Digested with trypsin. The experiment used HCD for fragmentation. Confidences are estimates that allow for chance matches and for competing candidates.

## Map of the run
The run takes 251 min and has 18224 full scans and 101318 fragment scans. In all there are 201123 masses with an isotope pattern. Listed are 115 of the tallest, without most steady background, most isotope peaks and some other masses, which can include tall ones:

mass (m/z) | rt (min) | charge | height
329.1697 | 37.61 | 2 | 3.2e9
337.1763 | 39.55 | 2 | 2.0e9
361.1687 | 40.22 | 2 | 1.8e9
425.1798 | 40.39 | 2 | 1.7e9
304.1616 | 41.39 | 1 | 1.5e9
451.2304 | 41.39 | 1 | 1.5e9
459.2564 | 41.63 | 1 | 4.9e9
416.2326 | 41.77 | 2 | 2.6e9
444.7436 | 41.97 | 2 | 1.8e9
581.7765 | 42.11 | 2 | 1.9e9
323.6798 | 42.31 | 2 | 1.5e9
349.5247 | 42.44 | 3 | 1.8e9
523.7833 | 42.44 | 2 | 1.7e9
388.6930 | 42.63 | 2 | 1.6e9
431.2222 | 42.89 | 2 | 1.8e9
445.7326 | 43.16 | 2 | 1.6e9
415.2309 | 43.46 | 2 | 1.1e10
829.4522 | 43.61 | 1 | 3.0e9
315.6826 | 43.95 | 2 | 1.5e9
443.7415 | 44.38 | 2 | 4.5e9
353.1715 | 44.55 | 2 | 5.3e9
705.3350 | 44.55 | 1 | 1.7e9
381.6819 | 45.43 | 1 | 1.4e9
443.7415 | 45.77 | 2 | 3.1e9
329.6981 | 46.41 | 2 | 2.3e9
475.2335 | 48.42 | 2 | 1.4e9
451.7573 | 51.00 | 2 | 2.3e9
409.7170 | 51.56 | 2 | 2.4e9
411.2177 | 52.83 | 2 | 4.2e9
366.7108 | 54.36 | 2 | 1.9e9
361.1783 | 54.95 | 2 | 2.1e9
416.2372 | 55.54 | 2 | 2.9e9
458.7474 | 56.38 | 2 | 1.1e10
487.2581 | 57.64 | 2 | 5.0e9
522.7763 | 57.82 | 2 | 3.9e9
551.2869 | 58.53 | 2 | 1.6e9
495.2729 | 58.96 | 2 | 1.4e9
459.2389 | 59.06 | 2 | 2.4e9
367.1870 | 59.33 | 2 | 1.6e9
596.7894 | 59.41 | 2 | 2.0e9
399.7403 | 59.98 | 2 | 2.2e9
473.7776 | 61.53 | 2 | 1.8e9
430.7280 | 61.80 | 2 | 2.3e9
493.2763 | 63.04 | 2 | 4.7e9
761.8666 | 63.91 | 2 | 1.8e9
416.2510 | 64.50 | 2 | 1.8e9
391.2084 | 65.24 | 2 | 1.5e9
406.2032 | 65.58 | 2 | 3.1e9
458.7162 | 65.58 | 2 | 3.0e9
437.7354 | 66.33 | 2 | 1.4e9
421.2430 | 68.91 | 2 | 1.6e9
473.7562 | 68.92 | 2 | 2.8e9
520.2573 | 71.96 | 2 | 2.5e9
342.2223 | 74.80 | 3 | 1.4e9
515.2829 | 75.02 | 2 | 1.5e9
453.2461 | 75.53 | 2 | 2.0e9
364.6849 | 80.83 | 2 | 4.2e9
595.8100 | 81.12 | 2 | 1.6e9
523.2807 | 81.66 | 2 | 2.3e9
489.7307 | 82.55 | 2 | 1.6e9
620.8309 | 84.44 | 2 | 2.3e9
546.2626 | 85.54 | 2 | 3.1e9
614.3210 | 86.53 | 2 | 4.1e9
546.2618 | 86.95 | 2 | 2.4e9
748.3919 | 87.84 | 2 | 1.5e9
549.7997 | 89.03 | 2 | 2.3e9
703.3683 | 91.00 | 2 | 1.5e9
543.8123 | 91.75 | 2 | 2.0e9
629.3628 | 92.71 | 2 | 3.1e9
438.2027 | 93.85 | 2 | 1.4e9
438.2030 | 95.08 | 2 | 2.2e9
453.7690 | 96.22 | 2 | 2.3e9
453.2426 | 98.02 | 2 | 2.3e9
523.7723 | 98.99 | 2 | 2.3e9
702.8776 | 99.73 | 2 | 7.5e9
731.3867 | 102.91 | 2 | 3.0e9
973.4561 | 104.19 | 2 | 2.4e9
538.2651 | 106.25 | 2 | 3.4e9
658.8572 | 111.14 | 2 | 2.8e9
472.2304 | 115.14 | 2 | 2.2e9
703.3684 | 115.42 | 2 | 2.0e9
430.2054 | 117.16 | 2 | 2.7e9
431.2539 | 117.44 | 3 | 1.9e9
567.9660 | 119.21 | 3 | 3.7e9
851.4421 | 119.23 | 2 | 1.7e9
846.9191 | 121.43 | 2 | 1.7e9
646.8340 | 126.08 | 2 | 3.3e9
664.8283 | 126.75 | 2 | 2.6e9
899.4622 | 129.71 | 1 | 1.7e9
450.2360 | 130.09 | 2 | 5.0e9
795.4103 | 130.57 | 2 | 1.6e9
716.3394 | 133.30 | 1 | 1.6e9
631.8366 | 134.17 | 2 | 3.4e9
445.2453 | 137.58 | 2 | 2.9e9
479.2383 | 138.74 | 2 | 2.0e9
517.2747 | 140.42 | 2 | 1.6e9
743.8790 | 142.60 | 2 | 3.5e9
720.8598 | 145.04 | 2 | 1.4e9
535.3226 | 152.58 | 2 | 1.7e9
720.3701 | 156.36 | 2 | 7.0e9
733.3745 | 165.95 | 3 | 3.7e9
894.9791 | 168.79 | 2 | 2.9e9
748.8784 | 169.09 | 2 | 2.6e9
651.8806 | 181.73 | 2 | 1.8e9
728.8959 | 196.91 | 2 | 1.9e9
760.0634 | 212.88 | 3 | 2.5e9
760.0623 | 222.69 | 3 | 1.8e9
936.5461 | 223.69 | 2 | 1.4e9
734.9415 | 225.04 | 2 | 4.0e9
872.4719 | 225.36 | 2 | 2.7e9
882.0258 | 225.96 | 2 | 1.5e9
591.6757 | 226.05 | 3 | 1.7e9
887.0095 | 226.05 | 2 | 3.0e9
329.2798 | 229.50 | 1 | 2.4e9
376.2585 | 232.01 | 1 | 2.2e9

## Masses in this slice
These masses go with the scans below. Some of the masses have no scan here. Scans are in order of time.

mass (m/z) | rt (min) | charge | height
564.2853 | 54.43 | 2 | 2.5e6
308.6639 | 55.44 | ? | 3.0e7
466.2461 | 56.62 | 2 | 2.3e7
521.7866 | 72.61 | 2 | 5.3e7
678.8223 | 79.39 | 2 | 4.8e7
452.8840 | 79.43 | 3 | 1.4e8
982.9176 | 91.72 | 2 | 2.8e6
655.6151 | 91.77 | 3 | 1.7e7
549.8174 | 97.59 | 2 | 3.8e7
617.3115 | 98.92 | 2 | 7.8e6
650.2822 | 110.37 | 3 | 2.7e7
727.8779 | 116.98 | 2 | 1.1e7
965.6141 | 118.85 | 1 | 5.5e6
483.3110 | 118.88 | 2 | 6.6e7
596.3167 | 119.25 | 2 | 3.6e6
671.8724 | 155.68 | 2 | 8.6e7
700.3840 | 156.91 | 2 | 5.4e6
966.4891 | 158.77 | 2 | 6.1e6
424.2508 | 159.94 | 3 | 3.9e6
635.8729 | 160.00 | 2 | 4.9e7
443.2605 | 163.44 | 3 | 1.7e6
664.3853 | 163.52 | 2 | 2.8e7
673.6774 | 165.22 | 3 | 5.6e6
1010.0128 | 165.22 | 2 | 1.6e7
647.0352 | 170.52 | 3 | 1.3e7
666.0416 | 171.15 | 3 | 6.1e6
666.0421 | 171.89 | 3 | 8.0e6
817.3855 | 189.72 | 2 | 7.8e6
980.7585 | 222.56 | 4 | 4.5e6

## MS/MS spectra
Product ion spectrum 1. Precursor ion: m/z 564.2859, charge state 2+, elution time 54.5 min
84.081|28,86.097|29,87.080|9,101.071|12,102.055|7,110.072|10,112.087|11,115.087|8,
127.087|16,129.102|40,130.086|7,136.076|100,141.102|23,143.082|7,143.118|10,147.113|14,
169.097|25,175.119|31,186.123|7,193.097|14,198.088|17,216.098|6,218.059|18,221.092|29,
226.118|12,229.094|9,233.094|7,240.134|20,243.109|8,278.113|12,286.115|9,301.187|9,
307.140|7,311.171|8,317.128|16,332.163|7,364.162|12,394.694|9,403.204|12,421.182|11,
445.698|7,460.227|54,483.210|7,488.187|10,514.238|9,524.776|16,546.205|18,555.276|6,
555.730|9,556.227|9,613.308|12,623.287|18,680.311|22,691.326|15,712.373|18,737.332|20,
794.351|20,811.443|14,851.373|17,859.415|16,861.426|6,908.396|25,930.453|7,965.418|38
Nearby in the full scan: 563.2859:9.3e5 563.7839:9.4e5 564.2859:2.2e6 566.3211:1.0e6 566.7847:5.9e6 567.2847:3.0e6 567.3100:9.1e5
Rank 1: GC(+57.02)VVVVSHDR (90%)
Annotation: 175.119 (y(1)) | 712.373 (y(6)) | 218.059 (b(2)) | 317.128 (b(3)) | 811.443 (y(7)) | 613.308 (y(5)) | 112.087 (imm. R-NH3) | 110.072 (imm. H) | 514.238 (y(4)) | 555.276 (prec-H2O 2+)

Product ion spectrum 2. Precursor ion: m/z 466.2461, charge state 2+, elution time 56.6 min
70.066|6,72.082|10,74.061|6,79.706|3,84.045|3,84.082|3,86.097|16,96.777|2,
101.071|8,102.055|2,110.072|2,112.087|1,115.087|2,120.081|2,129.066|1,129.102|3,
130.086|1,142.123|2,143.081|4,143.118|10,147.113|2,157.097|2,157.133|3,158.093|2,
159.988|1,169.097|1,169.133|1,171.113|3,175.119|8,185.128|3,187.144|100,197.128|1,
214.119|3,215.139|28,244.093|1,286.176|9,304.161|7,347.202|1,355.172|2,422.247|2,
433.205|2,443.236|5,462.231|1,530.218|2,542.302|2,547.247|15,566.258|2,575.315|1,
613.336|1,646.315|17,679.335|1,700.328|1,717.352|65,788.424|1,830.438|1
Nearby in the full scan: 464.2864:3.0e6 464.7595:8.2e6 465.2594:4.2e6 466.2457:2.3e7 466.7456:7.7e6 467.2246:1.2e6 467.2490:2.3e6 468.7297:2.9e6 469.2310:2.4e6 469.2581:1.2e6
Rank 1: TLAVNEER (99%)
Annotation: 187.144 (a(2)) | 717.352 (y(6)) | 215.139 (b(2)) | 646.315 (y(5)) | 86.097 (imm. L/I) | 547.247 (y(4)) | 72.082 (imm. V) | 143.118 (int(AV-CO)) | 286.176 (b(3)) | 175.119 (y(1)) | 304.161 (y(2)) | 74.061 (a(1)) | 171.113 (int(AV)) | 84.045 (imm. E-H2O) | 214.119 (int(VN)) | 157.133 (int(LA-CO)) | 185.128 (int(LA)) | 530.218 (y(4)-NH3) | 102.055 (imm. E) | 158.093 (y(1)-NH3) | 433.205 (y(3)) | 700.328 (y(6)-NH3) | 830.438 (y(7)) | 197.128 (b(2)-H2O) | 112.087 (imm. R-NH3) | 244.093 (int(NE))

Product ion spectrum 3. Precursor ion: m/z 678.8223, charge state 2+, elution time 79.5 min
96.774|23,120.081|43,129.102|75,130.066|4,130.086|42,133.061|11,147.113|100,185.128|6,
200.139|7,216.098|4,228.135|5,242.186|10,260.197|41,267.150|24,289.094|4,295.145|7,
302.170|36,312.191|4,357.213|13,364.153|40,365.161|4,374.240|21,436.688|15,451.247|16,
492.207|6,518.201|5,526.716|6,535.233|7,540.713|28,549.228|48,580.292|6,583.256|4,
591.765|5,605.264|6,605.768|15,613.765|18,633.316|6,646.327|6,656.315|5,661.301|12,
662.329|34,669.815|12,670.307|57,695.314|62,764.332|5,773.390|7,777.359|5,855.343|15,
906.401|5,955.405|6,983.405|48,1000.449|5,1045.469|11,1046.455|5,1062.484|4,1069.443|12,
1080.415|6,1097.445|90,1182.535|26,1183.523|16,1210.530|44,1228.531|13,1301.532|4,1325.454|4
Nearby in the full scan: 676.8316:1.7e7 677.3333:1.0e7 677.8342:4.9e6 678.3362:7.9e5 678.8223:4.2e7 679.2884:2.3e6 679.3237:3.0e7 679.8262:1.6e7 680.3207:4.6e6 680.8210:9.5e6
Rank 1: FFREDC(+57.02)QNLK (99%)
Annotation: 147.113 (y(1)) | 1097.445 (b(8)) | 129.102 (y(1)-H2O) | 695.314 (b(5)) | 670.307 (prec-NH3 2+) | 549.228 (b(8) 2+) | 983.405 (b(7)) | 1210.530 (b(9)) | 120.081 (imm. F) | 130.086 (y(1)-NH3) | 260.197 (y(2)) | 662.329 (y(5)) | 540.713 (b(8)-NH3 2+) | 1182.535 (a(9)) | 267.150 (a(2)) | 374.240 (y(3)) | 451.247 (b(3)) | 855.343 (b(6)) | 605.768 (b(9) 2+) | 357.213 (y(3)-NH3) | 669.815 (prec-H2O 2+) | 1045.469 (y(8)-NH3) | 242.186 (y(2)-H2O) | 200.139 (int(NL-CO)) | 295.145 (b(2)) | 580.292 (b(4)) | 955.405 (a(7)) | 1080.415 (b(8)-NH3) | 492.207 (b(7) 2+) | 228.135 (int(NL)) | 777.359 (y(6)) | 906.401 (y(7))

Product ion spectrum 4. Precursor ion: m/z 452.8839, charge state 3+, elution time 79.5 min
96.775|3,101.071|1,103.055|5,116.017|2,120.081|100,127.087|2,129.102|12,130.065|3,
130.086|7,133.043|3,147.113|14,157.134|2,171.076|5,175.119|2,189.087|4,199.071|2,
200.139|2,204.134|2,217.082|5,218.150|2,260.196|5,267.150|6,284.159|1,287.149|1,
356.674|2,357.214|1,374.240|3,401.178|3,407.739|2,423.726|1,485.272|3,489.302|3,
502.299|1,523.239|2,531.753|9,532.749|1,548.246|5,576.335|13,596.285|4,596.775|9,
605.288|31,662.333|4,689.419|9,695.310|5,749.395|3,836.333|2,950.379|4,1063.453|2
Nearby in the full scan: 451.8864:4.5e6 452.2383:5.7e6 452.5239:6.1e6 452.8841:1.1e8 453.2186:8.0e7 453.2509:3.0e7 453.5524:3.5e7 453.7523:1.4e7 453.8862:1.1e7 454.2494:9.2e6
The same neutral mass as scan 3, in a different charge state and at about the same time. Shared peaks include scan 3's b(5), y(1), y(2), y(3) and y(5).
Rank 1: FFREDC(+57.02)QNLK (99%)
Annotation: 120.081 (imm. F) | 605.288 (y(9) 2+) | 147.113 (y(1)) | 129.102 (y(1)-H2O) | 531.753 (y(8) 2+) | 130.086 (y(1)-NH3) | 267.150 (a(2)) | 548.246 (int(FRED)) | 695.310 (b(5)) | 260.196 (y(2)) | 662.333 (y(5)) | 596.285 (y(9)-H2O 2+) | 485.272 (y(4)-NH3) | 374.240 (y(3)) | 401.178 (int(RED)) | 133.043 (imm. C(cam)) | 523.239 (y(8)-NH3 2+) | 101.071 (imm. Q) | 502.299 (y(4)) | 357.214 (y(3)-NH3)

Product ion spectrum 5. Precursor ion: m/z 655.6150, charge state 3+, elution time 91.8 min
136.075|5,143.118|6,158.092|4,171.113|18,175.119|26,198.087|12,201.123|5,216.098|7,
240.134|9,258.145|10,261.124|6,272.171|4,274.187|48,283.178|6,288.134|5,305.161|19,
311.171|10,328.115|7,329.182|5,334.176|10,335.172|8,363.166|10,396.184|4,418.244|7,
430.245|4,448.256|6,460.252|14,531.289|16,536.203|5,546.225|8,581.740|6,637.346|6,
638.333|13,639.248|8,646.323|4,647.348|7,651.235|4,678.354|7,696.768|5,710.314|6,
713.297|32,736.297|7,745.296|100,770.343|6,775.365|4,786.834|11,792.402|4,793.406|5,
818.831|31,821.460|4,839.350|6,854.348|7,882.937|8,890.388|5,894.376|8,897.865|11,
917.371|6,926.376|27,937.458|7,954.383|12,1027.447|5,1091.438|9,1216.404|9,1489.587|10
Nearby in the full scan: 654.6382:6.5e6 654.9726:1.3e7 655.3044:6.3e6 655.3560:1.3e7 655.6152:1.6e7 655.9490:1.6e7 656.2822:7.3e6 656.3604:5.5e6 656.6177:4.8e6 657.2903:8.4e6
Rank 1: IGSAFPDDGHDETSM(+15.99)DVR (98%)
Annotation: 745.296 (y(13) 2+) | 274.187 (y(2)) | 713.297 (y(13)-CH4SO 2+) | 818.831 (y(14) 2+) | 926.376 (y(17) 2+) | 175.119 (y(1)) | 171.113 (b(2)) | 198.087 (int(GSA-H2O)) | 897.865 (y(16) 2+) | 786.834 (y(14)-CH4SO 2+) | 258.145 (b(3)) | 311.171 (b(4)-H2O) | 363.166 (int(GSAF)) | 1489.587 (y(13)) | 240.134 (b(3)-H2O) | 894.376 (y(17)-CH4SO 2+) | 854.348 (y(15) 2+) | 216.098 (int(GSA)) | 736.297 (y(13)-H2O 2+) | 328.115 (int(PDD)) | 581.740 (y(10) 2+) | 917.371 (y(17)-H2O 2+) | 143.118 (a(2)) | 696.768 (y(12) 2+) | 329.182 (b(4)) | 158.092 (y(1)-NH3)

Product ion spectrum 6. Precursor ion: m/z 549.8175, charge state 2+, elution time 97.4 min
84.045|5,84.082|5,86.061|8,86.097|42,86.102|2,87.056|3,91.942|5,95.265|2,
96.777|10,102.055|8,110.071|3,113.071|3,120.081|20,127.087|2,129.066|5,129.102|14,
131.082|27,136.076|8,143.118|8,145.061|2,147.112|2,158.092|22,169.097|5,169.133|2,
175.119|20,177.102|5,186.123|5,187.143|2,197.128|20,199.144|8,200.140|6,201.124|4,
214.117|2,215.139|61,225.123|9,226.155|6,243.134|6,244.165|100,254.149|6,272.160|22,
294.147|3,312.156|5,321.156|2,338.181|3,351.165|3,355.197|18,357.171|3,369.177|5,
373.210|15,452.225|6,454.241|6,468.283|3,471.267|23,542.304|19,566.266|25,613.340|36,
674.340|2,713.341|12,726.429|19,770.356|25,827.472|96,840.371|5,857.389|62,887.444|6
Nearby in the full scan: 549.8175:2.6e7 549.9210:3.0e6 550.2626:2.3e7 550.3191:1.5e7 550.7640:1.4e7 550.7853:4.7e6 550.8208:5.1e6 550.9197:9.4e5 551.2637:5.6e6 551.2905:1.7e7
Rank 1: (+57.02)-TITIAAPGAAR (45%)
Annotation: 244.165 (a(2)) | 827.472 (y(9)) | 215.139 (int(IT)) | 86.097 (imm. L/I) | 613.340 (y(7)) | 131.082 (a(1)) | 471.267 (y(5)) | 158.092 (y(1)-NH3) | 272.160 (b(2)) | 197.128 (int(IT-H2O)) | 175.119 (y(1)) | 542.304 (y(6)) | 726.429 (y(8)) | 355.197 (b(3)-H2O) | 373.210 (b(3)) | 254.149 (b(2)-H2O) | 454.241 (y(5)-NH3) | 129.066 (int(GA)) | 169.097 (int(AP)) | 468.283 (b(4)-H2O) | 187.143 (int(IT-CO))

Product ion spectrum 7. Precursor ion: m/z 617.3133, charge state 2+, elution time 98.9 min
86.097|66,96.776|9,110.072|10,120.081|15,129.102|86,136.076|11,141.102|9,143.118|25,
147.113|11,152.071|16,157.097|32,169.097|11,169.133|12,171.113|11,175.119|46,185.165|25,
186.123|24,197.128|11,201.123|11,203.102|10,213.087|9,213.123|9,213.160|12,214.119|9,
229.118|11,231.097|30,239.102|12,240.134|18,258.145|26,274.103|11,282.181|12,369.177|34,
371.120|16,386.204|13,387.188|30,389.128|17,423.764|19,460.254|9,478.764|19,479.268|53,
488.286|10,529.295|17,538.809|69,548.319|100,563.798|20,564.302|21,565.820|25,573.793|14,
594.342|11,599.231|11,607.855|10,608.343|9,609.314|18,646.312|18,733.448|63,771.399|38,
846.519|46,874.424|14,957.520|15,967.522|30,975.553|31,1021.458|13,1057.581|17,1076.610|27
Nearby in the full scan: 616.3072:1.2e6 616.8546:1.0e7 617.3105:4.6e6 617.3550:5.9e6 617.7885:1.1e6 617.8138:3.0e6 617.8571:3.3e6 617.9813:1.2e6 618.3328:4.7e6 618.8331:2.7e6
Rank 1: VIM(+15.99)DLADGEVR (90%)
Annotation: 86.097 (imm. L/I) | 175.119 (y(1)) | 185.165 (a(2)) | 646.312 (y(6)) | 874.424 (y(8)) | 1021.458 (y(9)) | 386.204 (y(3)-NH3) | 213.160 (b(2)) | 460.254 (y(4))

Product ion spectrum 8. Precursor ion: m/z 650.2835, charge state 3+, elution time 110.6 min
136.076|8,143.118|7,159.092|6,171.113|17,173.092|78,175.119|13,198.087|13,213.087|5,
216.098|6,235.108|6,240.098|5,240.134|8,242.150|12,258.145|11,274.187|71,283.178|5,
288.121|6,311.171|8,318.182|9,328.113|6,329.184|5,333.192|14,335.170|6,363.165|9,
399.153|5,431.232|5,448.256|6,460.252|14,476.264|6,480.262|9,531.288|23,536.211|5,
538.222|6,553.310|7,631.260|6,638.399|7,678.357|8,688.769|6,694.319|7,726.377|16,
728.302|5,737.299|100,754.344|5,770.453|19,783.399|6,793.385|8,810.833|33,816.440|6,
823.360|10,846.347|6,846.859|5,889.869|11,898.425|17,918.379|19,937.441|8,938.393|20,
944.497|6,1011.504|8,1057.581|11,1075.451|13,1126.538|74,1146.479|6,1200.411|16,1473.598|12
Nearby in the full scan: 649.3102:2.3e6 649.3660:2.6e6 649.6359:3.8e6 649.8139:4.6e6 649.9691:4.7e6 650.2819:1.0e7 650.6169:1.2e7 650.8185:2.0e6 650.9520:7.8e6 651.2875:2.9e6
Relative to scan 5, the neutral mass is about 15.99 Da lighter. Shared peaks include scan 5's b(2), b(3), b(4), y(1) and y(2). Moved by the same mass, divided by the ion's charge: scan 5's y(12) 2+ to 688.769, y(13) to 1473.598, y(13) 2+ to 737.299, y(14) 2+ to 810.833, y(15) 2+ to 846.347.
Rank 1: IGSAFPDDGHDETSMDVR (98%)
Annotation: 737.299 (y(13) 2+) | 274.187 (y(2)) | 810.833 (y(14) 2+) | 918.379 (y(17) 2+) | 171.113 (b(2)) | 198.087 (int(GSA-H2O)) | 175.119 (y(1)) | 1473.598 (y(13)) | 889.869 (y(16) 2+) | 258.145 (b(3)) | 363.165 (int(GSAF)) | 240.134 (b(3)-H2O) | 311.171 (b(4)-H2O) | 143.118 (a(2)) | 216.098 (int(GSA)) | 631.260 (y(11) 2+) | 328.113 (int(PDD)) | 688.769 (y(12) 2+) | 846.347 (y(15) 2+) | 1146.479 (y(10)) | 329.184 (b(4))

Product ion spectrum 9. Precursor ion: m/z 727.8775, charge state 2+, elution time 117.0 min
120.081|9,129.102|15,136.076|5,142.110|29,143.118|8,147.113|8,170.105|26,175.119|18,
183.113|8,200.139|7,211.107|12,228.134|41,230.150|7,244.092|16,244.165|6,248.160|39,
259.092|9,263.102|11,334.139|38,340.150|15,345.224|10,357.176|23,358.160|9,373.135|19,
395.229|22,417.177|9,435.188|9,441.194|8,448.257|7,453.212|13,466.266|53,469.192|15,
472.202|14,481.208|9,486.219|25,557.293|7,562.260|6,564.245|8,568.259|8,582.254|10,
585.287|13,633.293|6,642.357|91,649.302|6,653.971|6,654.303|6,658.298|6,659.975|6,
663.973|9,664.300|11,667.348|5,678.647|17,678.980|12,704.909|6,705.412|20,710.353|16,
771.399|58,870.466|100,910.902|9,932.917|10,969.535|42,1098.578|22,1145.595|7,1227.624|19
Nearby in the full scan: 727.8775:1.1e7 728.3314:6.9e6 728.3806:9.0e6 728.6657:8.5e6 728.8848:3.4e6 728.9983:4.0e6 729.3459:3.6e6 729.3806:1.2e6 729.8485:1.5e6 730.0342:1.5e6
Rank 1: unassigned

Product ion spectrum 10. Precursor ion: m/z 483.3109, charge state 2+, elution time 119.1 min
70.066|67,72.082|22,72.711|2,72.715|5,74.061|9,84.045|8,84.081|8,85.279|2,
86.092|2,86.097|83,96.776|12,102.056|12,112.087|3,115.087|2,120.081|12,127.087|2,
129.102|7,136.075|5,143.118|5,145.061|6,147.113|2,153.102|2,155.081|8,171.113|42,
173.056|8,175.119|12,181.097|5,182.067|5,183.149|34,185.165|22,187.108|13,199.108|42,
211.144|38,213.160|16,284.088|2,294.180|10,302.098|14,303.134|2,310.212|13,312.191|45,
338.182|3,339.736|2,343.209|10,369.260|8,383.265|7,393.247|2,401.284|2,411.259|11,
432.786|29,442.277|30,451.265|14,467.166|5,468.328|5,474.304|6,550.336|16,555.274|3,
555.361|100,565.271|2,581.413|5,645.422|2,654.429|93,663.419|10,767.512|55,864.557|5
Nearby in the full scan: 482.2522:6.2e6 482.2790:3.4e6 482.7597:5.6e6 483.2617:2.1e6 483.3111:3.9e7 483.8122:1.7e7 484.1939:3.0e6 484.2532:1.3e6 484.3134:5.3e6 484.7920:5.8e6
Rank 1: TPLVLVRPA (99%)
Annotation: 555.361 (y(5)) | 654.429 (y(6)) | 86.097 (imm. L/I) | 70.066 (imm. P) | 767.512 (y(7)) | 312.191 (b(3)) | 199.108 (b(2)) | 171.113 (a(2)) | 211.144 (int(PL)) | 183.149 (int(PL-CO)) | 442.277 (y(4)) | 432.786 (y(8) 2+) | 72.082 (imm. V) | 185.165 (int(LV-CO)) | 213.160 (int(LV)) | 310.212 (int(PLV)) | 187.108 (y(2)) | 411.259 (b(4)) | 294.180 (b(3)-H2O) | 343.209 (y(3)) | 74.061 (a(1)) | 369.260 (int(LVR)) | 383.265 (a(4)) | 474.304 (prec-H2O 2+) | 181.097 (b(2)-H2O) | 468.328 (int(VLVR)) | 112.087 (imm. R-NH3) | 393.247 (b(4)-H2O)

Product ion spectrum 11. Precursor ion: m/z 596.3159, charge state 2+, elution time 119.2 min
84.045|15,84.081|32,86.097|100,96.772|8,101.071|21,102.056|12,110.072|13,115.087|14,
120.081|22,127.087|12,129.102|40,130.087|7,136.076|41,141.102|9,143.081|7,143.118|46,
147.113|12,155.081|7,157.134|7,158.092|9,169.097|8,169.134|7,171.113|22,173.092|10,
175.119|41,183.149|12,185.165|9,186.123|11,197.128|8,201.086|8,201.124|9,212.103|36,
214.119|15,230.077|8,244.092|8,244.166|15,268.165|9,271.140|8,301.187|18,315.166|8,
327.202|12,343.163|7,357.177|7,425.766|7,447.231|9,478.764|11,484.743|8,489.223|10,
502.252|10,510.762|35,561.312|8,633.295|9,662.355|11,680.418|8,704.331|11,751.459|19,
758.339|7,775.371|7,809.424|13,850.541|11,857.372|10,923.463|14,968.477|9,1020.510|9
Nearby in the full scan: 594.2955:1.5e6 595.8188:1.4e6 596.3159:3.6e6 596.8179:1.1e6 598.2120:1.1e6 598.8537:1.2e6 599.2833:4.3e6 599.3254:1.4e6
Rank 1: AVPNFTVM(+15.99)APK at M+1 (99%)
Annotation: 143.118 (a(2)) | 129.102 (y(1)-H2O) | 510.762 (y(9) 2+) | 84.081 (imm. K-NH3) | 171.113 (b(2)) | 120.081 (imm. F) | 244.166 (y(2)) | 923.463 (y(8)) | 809.424 (y(7)) | 147.113 (y(1)) | 478.764 (y(9)-CH4SO 2+) | 662.355 (y(6)) | 502.252 (y(9)-NH3 2+) | 268.165 (b(3)) | 1020.510 (y(9)) | 561.312 (y(5)) | 130.087 (y(1)-NH3)

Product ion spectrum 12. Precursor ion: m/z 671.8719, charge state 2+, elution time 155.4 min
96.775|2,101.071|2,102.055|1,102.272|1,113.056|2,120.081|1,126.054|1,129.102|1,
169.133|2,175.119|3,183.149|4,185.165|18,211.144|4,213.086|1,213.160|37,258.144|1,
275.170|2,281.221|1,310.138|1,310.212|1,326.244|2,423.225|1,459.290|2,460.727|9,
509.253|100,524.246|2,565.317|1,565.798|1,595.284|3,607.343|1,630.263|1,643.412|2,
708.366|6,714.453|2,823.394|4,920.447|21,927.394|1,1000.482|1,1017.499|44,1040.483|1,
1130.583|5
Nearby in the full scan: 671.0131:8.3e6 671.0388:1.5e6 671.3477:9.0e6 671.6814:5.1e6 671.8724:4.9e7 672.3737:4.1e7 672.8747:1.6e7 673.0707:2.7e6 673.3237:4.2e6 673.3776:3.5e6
Rank 1: LVIPPDLAYGER (99%)
Annotation: 509.253 (y(9) 2+) | 1017.499 (y(9)) | 213.160 (b(2)) | 920.447 (y(8)) | 185.165 (a(2)) | 460.727 (y(8) 2+) | 708.366 (y(6)) | 1130.583 (y(10)) | 211.144 (int(IP)) | 823.394 (y(7)) | 183.149 (int(IP-CO)) | 175.119 (y(1)) | 595.284 (y(5)) | 326.244 (b(3)) | 524.246 (y(4)) | 213.086 (int(PD)) | 310.138 (int(PPD)) | 310.212 (int(VIP)) | 565.798 (y(10) 2+) | 1000.482 (y(9)-NH3) | 102.055 (imm. E) | 423.225 (int(IPPD))

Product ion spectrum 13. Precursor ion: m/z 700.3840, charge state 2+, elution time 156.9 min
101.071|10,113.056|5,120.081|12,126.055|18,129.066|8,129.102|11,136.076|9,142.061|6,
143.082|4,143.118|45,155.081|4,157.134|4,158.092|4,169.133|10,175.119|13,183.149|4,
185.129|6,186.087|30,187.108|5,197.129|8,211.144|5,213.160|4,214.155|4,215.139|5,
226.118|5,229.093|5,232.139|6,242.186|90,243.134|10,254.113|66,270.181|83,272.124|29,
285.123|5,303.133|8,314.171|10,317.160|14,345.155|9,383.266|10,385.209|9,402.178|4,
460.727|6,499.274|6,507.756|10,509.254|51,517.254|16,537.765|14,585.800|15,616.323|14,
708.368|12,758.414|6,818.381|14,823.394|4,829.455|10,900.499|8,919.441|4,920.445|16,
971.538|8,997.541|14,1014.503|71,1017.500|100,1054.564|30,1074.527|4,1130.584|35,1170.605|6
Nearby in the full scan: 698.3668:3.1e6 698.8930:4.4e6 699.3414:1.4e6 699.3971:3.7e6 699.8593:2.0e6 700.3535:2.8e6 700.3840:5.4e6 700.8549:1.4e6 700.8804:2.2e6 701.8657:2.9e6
Against scan 12, this peptide measures about 57.02 Da heavier. Shared peaks include scan 12's y(1), y(6), y(7), y(8), y(8) 2+, y(9), y(9) 2+ and y(10). Shifted by that mass: scan 12's b(2) to 270.181, b(3) to 383.266.
Rank 1: (+57.02)-LVIPPDLAYGER (50%)
Annotation: 1017.500 (y(9)) | 242.186 (a(2)) | 270.181 (b(2)) | 509.254 (y(9) 2+) | 143.118 (a(1)) | 1130.584 (y(10)) | 920.445 (y(8)) | 175.119 (y(1)) | 708.368 (y(6)) | 383.266 (b(3)) | 136.076 (imm. Y) | 185.129 (int(LA)) | 460.727 (y(8) 2+) | 211.144 (int(IP)) | 213.160 (int(VI)) | 158.092 (y(1)-NH3) | 183.149 (int(IP-CO)) | 157.134 (int(LA-CO)) | 823.394 (y(7))

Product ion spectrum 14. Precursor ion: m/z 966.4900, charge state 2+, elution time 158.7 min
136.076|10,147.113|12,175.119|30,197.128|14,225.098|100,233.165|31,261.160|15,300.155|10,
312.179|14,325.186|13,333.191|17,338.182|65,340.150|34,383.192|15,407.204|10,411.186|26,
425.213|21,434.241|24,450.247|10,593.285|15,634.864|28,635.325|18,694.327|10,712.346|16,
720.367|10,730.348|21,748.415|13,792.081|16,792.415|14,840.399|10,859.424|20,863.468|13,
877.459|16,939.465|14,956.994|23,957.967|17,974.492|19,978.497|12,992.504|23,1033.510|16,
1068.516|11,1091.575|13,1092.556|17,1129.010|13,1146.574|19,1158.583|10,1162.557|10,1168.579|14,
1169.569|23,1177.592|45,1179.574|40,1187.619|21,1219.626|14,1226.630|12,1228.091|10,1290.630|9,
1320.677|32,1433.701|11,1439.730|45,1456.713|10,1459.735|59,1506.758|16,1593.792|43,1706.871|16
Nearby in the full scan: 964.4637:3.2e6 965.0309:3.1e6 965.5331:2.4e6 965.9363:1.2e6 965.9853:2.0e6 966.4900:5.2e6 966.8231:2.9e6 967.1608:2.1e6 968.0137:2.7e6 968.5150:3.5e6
Rank 1: SHISWTQVETGSAITWK at M+1 (99%)
Annotation: 225.098 (b(2)) | 338.182 (b(3)) | 1593.792 (y(14)) | 1320.677 (y(12)) | 434.241 (y(3)) | 992.504 (y(9)) | 1169.569 (b(10)) | 425.213 (b(4)) | 974.492 (y(9)-H2O) | 333.191 (y(2)) | 712.346 (b(6)) | 1506.758 (y(13)) | 1706.871 (y(15)) | 593.285 (b(5)-H2O) | 939.465 (b(8)) | 1219.626 (y(11)) | 863.468 (y(8)) | 1091.575 (y(10)) | 147.113 (y(1)) | 1068.516 (b(9)) | 694.327 (b(6)-H2O) | 840.399 (b(7)) | 407.204 (b(4)-H2O)

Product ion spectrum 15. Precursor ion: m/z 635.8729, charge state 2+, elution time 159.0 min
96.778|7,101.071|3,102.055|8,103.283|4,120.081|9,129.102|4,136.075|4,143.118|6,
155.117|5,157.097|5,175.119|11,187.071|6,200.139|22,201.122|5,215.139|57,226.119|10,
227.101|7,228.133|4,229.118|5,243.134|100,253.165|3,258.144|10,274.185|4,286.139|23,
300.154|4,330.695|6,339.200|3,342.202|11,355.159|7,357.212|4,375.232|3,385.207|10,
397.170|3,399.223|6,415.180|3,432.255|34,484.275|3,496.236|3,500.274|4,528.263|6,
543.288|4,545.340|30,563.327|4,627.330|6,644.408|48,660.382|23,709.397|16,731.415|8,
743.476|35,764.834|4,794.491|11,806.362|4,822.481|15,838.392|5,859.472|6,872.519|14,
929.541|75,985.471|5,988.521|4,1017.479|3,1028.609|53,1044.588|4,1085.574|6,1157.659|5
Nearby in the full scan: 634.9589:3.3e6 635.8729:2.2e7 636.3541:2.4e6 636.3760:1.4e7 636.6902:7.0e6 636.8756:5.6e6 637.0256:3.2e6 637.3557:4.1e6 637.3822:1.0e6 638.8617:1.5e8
Rank 1: LEVGEVVLGTVR (99%)
Annotation: 243.134 (b(2)) | 929.541 (y(9)) | 215.139 (a(2)) | 1028.609 (y(10)) | 644.408 (y(6)) | 743.476 (y(7)) | 432.255 (y(4)) | 545.340 (y(5)) | 286.139 (int(EVG)) | 872.519 (y(8)) | 175.119 (y(1)) | 342.202 (b(3)) | 385.207 (int(VGEV)) | 258.144 (int(GTV)) | 102.055 (imm. E) | 187.071 (int(GE)) | 399.223 (b(4)) | 528.263 (b(5)) | 627.330 (b(6)) | 157.097 (int(VG)) | 1157.659 (y(11)) | 229.118 (int(EV)) | 201.122 (int(TV)) | 500.274 (a(5)) | 274.185 (y(2)) | 129.102 (int(VG-CO)) | 415.180 (int(EVGE)) | 375.232 (y(3))

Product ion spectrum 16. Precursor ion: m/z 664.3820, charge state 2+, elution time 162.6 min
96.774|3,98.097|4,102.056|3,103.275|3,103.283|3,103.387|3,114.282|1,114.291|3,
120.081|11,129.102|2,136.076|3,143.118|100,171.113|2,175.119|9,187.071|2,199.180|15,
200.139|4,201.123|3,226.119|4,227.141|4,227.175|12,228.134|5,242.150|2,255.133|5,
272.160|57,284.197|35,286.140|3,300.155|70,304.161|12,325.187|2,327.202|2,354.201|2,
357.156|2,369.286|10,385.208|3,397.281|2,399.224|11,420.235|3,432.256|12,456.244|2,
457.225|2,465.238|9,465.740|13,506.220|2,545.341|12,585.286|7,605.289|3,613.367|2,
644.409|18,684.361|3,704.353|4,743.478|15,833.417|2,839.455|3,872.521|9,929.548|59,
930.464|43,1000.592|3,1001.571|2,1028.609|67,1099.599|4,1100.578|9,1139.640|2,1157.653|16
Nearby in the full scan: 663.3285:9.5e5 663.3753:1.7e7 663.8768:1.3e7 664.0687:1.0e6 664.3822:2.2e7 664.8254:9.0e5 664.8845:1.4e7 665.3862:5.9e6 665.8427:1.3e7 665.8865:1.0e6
Relative to scan 15, the neutral mass is about 57.02 Da heavier. The peaks in common include that scan's y(4), y(5), y(6), y(7), y(8), y(9), y(10) and y(11). Shifted by that mass: scan 15's b(2) to 300.155, b(3) to 399.224, b(4) to 456.244, b(5) to 585.286, b(6) to 684.361.
Rank 1: (+57.02)-LEVGEVVLGTVR (85%)
Annotation: 143.118 (a(1)) | 300.155 (b(2)) | 1028.609 (y(10)) | 929.548 (y(9)) | 272.160 (a(2)) | 644.409 (y(6)) | 1157.653 (y(11)) | 743.478 (y(7)) | 432.256 (y(4)) | 545.341 (y(5)) | 399.224 (b(3)) | 872.521 (y(8)) | 175.119 (y(1)) | 585.286 (b(5)) | 684.361 (b(6)) | 102.056 (imm. E) | 201.123 (int(TV)) | 286.140 (int(EVG)) | 385.208 (int(VGEV)) | 1139.640 (y(11)-H2O) | 456.244 (b(4)) | 171.113 (b(1)) | 187.071 (int(GE))

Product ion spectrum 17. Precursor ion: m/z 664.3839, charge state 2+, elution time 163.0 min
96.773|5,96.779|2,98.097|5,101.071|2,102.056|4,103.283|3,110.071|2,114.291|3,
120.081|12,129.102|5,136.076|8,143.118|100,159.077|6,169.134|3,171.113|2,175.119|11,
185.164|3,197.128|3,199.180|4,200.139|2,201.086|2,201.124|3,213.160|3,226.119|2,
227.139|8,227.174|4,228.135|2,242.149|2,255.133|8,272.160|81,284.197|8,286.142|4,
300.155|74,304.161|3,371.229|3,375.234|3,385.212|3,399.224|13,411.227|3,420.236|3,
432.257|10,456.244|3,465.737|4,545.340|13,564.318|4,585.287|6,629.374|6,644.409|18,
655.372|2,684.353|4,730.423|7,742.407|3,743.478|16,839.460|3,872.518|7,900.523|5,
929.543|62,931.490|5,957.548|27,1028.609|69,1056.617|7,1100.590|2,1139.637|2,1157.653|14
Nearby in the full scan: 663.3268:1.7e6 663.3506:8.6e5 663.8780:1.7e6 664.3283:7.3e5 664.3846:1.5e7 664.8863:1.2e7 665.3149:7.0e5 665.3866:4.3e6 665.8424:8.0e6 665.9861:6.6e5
The same precursor as scan 16 and at about the same time. Recurring here: that scan's y(4), y(5), y(6), y(7), y(8), y(9), y(10) and y(11).
Rank 1: (+57.02)-LEVGEVVLGTVR (85%)
Annotation: 143.118 (a(1)) | 272.160 (a(2)) | 300.155 (b(2)) | 1028.609 (y(10)) | 929.543 (y(9)) | 644.409 (y(6)) | 743.478 (y(7)) | 1157.653 (y(11)) | 545.340 (y(5)) | 399.224 (b(3)) | 175.119 (y(1)) | 432.257 (y(4)) | 872.518 (y(8)) | 585.287 (b(5)) | 159.077 (int(GT)) | 684.353 (b(6)) | 286.142 (int(EVG)) | 102.056 (imm. E) | 185.164 (int(VL-CO)) | 201.124 (int(TV)) | 371.229 (a(3)) | 456.244 (b(4)) | 213.160 (int(VL)) | 375.234 (y(3)) | 655.372 (prec-H2O 2+) | 1139.637 (y(11)-H2O) | 171.113 (b(1))

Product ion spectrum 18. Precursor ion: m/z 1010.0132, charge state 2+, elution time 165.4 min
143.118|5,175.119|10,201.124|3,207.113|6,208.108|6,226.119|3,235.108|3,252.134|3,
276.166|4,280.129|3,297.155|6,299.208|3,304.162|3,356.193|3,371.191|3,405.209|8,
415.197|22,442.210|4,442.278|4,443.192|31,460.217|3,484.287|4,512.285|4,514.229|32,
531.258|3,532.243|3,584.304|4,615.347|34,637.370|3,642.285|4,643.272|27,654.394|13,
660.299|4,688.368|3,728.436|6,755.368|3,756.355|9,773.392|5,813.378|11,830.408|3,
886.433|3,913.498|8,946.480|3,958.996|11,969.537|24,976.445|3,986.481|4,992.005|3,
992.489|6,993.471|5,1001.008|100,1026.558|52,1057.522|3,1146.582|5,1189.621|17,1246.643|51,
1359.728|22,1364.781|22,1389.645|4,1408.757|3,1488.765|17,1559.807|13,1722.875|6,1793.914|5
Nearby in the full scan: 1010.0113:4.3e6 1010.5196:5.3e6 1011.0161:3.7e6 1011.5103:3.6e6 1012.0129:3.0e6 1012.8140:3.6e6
Rank 1: QPAYAS(+27.99)LGYAPGSLPITER (85%)
Annotation: 1001.008 (prec-H2O 2+) | 615.347 (y(5)) | 514.229 (b(5)-NH3) | 443.192 (b(4)-NH3) | 969.537 (y(9)) | 1488.765 (y(14)) | 1559.807 (y(15)) | 175.119 (y(1)) | 405.209 (y(3)) | 207.113 (int(AY-CO)) | 1722.875 (y(16)) | 728.436 (y(6)) | 208.108 (b(2)-H2O) | 297.155 (b(3)) | 1793.914 (y(17)) | 442.210 (b(4)-H2O) | 226.119 (b(2)) | 280.129 (b(3)-NH3) | 235.108 (int(AY)) | 201.124 (int(SL)) | 531.258 (b(5)) | 304.162 (y(2)) | 460.217 (b(4))

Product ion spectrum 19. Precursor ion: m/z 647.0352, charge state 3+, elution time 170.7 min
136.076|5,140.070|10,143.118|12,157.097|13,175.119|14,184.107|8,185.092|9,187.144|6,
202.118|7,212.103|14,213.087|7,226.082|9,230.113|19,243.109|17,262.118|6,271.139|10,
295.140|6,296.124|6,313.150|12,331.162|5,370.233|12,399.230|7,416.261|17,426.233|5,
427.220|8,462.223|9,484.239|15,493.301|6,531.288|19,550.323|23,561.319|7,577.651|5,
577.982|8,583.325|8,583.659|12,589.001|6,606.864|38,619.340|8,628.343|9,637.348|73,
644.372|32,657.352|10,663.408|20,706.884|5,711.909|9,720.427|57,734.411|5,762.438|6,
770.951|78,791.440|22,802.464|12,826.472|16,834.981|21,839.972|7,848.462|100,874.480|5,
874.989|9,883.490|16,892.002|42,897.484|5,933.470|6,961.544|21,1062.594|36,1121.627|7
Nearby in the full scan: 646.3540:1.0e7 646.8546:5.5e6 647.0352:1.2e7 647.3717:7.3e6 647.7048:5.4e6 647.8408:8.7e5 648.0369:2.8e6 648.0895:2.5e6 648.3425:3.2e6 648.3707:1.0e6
Rank 1: GVNQTNLLNFVPTRPIR (99%)
Annotation: 770.951 (y(13) 2+) | 720.427 (y(12) 2+) | 892.002 (y(15) 2+) | 606.864 (y(10) 2+) | 550.323 (y(9) 2+) | 834.981 (y(14) 2+) | 663.408 (y(11) 2+) | 883.490 (y(15)-NH3 2+) | 826.472 (y(14)-NH3 2+) | 175.119 (y(1)) | 157.097 (b(2)) | 370.233 (y(6) 2+) | 271.139 (b(3)) | 711.909 (y(12)-NH3 2+) | 874.989 (b(16)-NH3 2+ M+1) | 493.301 (y(8) 2+) | 762.438 (y(13)-NH3 2+) | 874.480 (b(16)-NH3 2+)
Likely interfering peptide: QTTLGFIDQLR, charge 2, m/z 646.35; its peaks: 230.113 (b(2)) | 331.162 (b(3)) | 416.261 (y(3)) | 531.288 (y(4)) | 644.372 (y(5)) | 791.440 (y(6)) | 848.462 (y(7)) | 961.544 (y(8)) | 1062.594 (y(9))

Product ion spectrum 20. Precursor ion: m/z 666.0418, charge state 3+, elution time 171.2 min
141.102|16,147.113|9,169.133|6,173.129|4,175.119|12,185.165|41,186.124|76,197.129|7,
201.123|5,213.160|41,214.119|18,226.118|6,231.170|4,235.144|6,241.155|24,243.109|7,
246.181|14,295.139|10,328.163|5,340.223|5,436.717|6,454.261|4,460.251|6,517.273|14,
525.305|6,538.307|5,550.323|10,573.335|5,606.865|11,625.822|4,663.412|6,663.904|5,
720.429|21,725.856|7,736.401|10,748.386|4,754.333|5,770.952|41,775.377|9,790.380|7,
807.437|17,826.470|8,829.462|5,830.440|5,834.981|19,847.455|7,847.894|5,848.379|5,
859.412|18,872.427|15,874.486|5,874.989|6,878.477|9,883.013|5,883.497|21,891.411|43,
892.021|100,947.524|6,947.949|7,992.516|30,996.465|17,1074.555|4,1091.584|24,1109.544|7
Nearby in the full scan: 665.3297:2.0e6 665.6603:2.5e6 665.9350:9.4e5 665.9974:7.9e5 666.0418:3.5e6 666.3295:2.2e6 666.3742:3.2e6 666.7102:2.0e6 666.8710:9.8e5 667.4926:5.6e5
Compared with scan 19, this peptide measures about 57.02 Da heavier. Recurring here: scan 19's y(1), y(9) 2+, y(10) 2+, y(11) 2+, y(12) 2+, y(13) 2+ and y(14) 2+. Moved by the same mass: scan 19's b(2) to 214.119, b(3) to 328.163.
Rank 1: (+57.02)-GVNQTNLLNFVPTRPIR (60%)
Annotation: 186.124 (a(2)) | 770.952 (y(13) 2+) | 720.429 (y(12) 2+) | 883.497 (y(15)-NH3 2+) | 834.981 (y(14) 2+) | 214.119 (b(2)) | 175.119 (y(1)) | 606.865 (y(10) 2+) | 550.323 (y(9) 2+) | 826.470 (y(14)-NH3 2+) | 663.412 (y(11) 2+) | 328.163 (b(3))

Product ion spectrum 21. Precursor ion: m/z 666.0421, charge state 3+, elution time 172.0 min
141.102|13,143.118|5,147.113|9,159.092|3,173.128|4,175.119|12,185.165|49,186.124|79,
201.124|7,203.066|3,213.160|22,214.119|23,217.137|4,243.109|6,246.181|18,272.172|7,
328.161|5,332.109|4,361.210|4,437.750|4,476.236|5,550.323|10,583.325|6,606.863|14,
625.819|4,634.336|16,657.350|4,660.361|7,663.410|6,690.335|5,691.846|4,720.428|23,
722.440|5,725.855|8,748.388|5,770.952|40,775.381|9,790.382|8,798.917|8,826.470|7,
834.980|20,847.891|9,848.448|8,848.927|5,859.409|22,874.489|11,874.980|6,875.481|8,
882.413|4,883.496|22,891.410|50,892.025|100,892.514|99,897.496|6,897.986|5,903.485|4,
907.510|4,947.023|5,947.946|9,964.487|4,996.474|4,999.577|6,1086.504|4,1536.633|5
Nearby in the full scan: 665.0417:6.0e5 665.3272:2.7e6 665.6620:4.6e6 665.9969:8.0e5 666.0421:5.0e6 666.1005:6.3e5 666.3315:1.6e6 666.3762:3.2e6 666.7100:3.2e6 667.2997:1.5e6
Compared with scan 19, the neutral mass is about 57.02 Da heavier. Shared peaks include scan 19's y(1), y(9) 2+, y(10) 2+, y(11) 2+, y(12) 2+, y(13) 2+ and y(14) 2+. Moved by the same mass: that scan's b(2) to 214.119, b(3) to 328.161.
Rank 1: (+57.02)-GVNQTNLLNFVPTRPIR (65%)
Annotation: 186.124 (a(2)) | 770.952 (y(13) 2+) | 214.119 (b(2)) | 720.428 (y(12) 2+) | 883.496 (y(15)-NH3 2+) | 834.980 (y(14) 2+) | 606.863 (y(10) 2+) | 175.119 (y(1)) | 550.323 (y(9) 2+) | 826.470 (y(14)-NH3 2+) | 660.361 (prec-NH3 3+) | 663.410 (y(11) 2+) | 328.161 (b(3))

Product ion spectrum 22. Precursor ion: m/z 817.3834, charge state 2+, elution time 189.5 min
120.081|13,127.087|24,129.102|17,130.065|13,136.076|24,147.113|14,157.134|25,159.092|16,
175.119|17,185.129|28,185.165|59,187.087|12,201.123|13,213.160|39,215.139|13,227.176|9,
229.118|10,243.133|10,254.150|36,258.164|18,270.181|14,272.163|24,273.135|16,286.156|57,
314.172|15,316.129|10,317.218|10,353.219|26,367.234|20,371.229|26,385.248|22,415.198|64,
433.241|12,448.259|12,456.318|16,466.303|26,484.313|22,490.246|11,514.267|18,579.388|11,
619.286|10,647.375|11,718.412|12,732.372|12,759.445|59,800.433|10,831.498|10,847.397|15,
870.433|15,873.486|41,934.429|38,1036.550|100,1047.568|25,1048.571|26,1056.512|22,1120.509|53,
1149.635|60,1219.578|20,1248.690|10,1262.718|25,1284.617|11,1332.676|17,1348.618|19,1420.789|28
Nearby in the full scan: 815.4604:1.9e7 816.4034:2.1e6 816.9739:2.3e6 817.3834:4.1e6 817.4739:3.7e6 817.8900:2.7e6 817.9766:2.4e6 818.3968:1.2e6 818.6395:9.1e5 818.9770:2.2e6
Rank 1: VWEVWSDLEAM(+15.99)PR (90%)
Annotation: 415.198 (b(3)) | 286.156 (b(2)) | 1120.509 (y(9)) | 934.429 (y(8)) | 1056.512 (y(9)-CH4SO) | 1219.578 (y(10)) | 1348.618 (y(11)) | 514.267 (b(4)) | 175.119 (y(1)) | 159.092 (imm. W) | 870.433 (y(8)-CH4SO) | 847.397 (y(7)) | 314.172 (int(LEA)) | 732.372 (y(6)) | 1284.617 (y(11)-CH4SO) | 490.246 (y(4)) | 619.286 (y(5))
Likely interfering peptide: VLGTLIYNPTLMAVK, charge 2, m/z 816.97; its peaks: 147.113 (y(1)) | 213.160 (b(2)) | 270.181 (b(3)) | 317.218 (y(3)) | 371.229 (b(4)) | 448.259 (y(4)) | 484.313 (b(5)) | 759.445 (y(7)) | 873.486 (y(8)) | 1036.550 (y(9)) | 1149.635 (y(10)) | 1262.718 (y(11)) | 1420.789 (y(13))

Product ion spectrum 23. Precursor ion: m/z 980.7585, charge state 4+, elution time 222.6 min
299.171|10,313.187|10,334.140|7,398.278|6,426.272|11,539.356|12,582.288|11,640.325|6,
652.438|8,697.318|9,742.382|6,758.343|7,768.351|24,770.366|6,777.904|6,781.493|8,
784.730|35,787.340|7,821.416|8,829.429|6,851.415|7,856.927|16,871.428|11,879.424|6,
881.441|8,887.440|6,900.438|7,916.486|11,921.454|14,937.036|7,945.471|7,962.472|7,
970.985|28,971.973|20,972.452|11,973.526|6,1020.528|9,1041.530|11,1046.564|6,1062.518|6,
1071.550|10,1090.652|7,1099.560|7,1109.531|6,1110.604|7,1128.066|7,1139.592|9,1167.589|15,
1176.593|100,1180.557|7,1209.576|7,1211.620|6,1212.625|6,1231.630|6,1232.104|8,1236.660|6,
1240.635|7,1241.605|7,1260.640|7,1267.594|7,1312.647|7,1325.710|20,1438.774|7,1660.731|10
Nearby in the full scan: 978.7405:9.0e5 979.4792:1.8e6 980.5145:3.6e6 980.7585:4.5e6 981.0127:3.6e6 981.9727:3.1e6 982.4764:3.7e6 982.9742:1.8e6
Rank 1: AALGILQ(+0.98)EAEASGQLLPGGTVVEGTAGNTGIGLTHLC(+57.02)NAR at M+2 (45%); or AALGILQEAEASGQ(+0.98)LLPGGTVVEGTAGNTGIGLTHLC(+57.02)NAR at M+2 (35%); or AALGILQEAEASGQLLPGGTVVEGTAGNTGIGLTHLC(+57.02)NAR at M+3 (10%)
Annotation (top candidate): 1176.593 (y(24) 2+) | 784.730 (y(24) 3+) | 970.985 (y(19) 2+) | 856.927 (y(17) 2+) | 1167.589 (y(24)-H2O 2+) | 921.454 (y(18) 2+) | 539.356 (b(6)) | 426.272 (b(5)) | 1041.530 (y(9)) | 871.428 (y(7)) | 299.171 (int(GQL)) | 313.187 (b(4)) | 1020.528 (y(20) 2+) | 962.472 (y(19)-NH3 2+) | 1128.066 (y(23) 2+) | 1099.560 (y(22) 2+) | 770.366 (y(6)) | 742.382 (y(14) 2+) | 1212.625 (b(13)) | 1062.518 (y(21)-NH3 2+) | 777.904 (y(15) 2+) | 398.278 (a(5)) | 1211.620 (y(11))

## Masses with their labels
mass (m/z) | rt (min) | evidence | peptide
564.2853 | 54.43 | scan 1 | GC(+57.02)VVVVSHDR
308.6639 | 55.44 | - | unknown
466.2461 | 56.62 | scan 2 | TLAVNEER
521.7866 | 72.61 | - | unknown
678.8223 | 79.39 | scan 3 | FFREDC(+57.02)QNLK
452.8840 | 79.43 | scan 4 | FFREDC(+57.02)QNLK
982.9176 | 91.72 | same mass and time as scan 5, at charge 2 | IGSAFPDDGHDETSM(+15.99)DVR
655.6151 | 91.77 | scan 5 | IGSAFPDDGHDETSM(+15.99)DVR
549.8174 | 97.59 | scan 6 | (+57.02)-TITIAAPGAAR (only a guess)
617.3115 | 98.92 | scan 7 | VIM(+15.99)DLADGEVR
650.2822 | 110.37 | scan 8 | IGSAFPDDGHDETSMDVR
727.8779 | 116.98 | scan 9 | unknown
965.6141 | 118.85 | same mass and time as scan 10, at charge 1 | TPLVLVRPA
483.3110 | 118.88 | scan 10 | TPLVLVRPA
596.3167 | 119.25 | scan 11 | AVPNFTVM(+15.99)APK at M+1
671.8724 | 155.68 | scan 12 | LVIPPDLAYGER
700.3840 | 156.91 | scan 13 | (+57.02)-LVIPPDLAYGER (uncertain)
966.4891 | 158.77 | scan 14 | SHISWTQVETGSAITWK at M+1
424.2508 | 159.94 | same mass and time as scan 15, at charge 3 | LEVGEVVLGTVR
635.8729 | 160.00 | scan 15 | LEVGEVVLGTVR
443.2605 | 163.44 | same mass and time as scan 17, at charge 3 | (+57.02)-LEVGEVVLGTVR
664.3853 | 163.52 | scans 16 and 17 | (+57.02)-LEVGEVVLGTVR
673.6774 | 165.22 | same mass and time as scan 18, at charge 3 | QPAYAS(+27.99)LGYAPGSLPITER
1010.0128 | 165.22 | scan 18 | QPAYAS(+27.99)LGYAPGSLPITER
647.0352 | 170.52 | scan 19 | GVNQTNLLNFVPTRPIR
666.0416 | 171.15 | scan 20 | (+57.02)-GVNQTNLLNFVPTRPIR (uncertain)
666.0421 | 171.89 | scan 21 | (+57.02)-GVNQTNLLNFVPTRPIR (uncertain)
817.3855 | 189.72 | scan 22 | VWEVWSDLEAM(+15.99)PR
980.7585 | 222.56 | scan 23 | AALGILQ(+0.98)EAEASGQLLPGGTVVEGTAGNTGIGLTHLC(+57.02)NAR at M+2 (uncertain)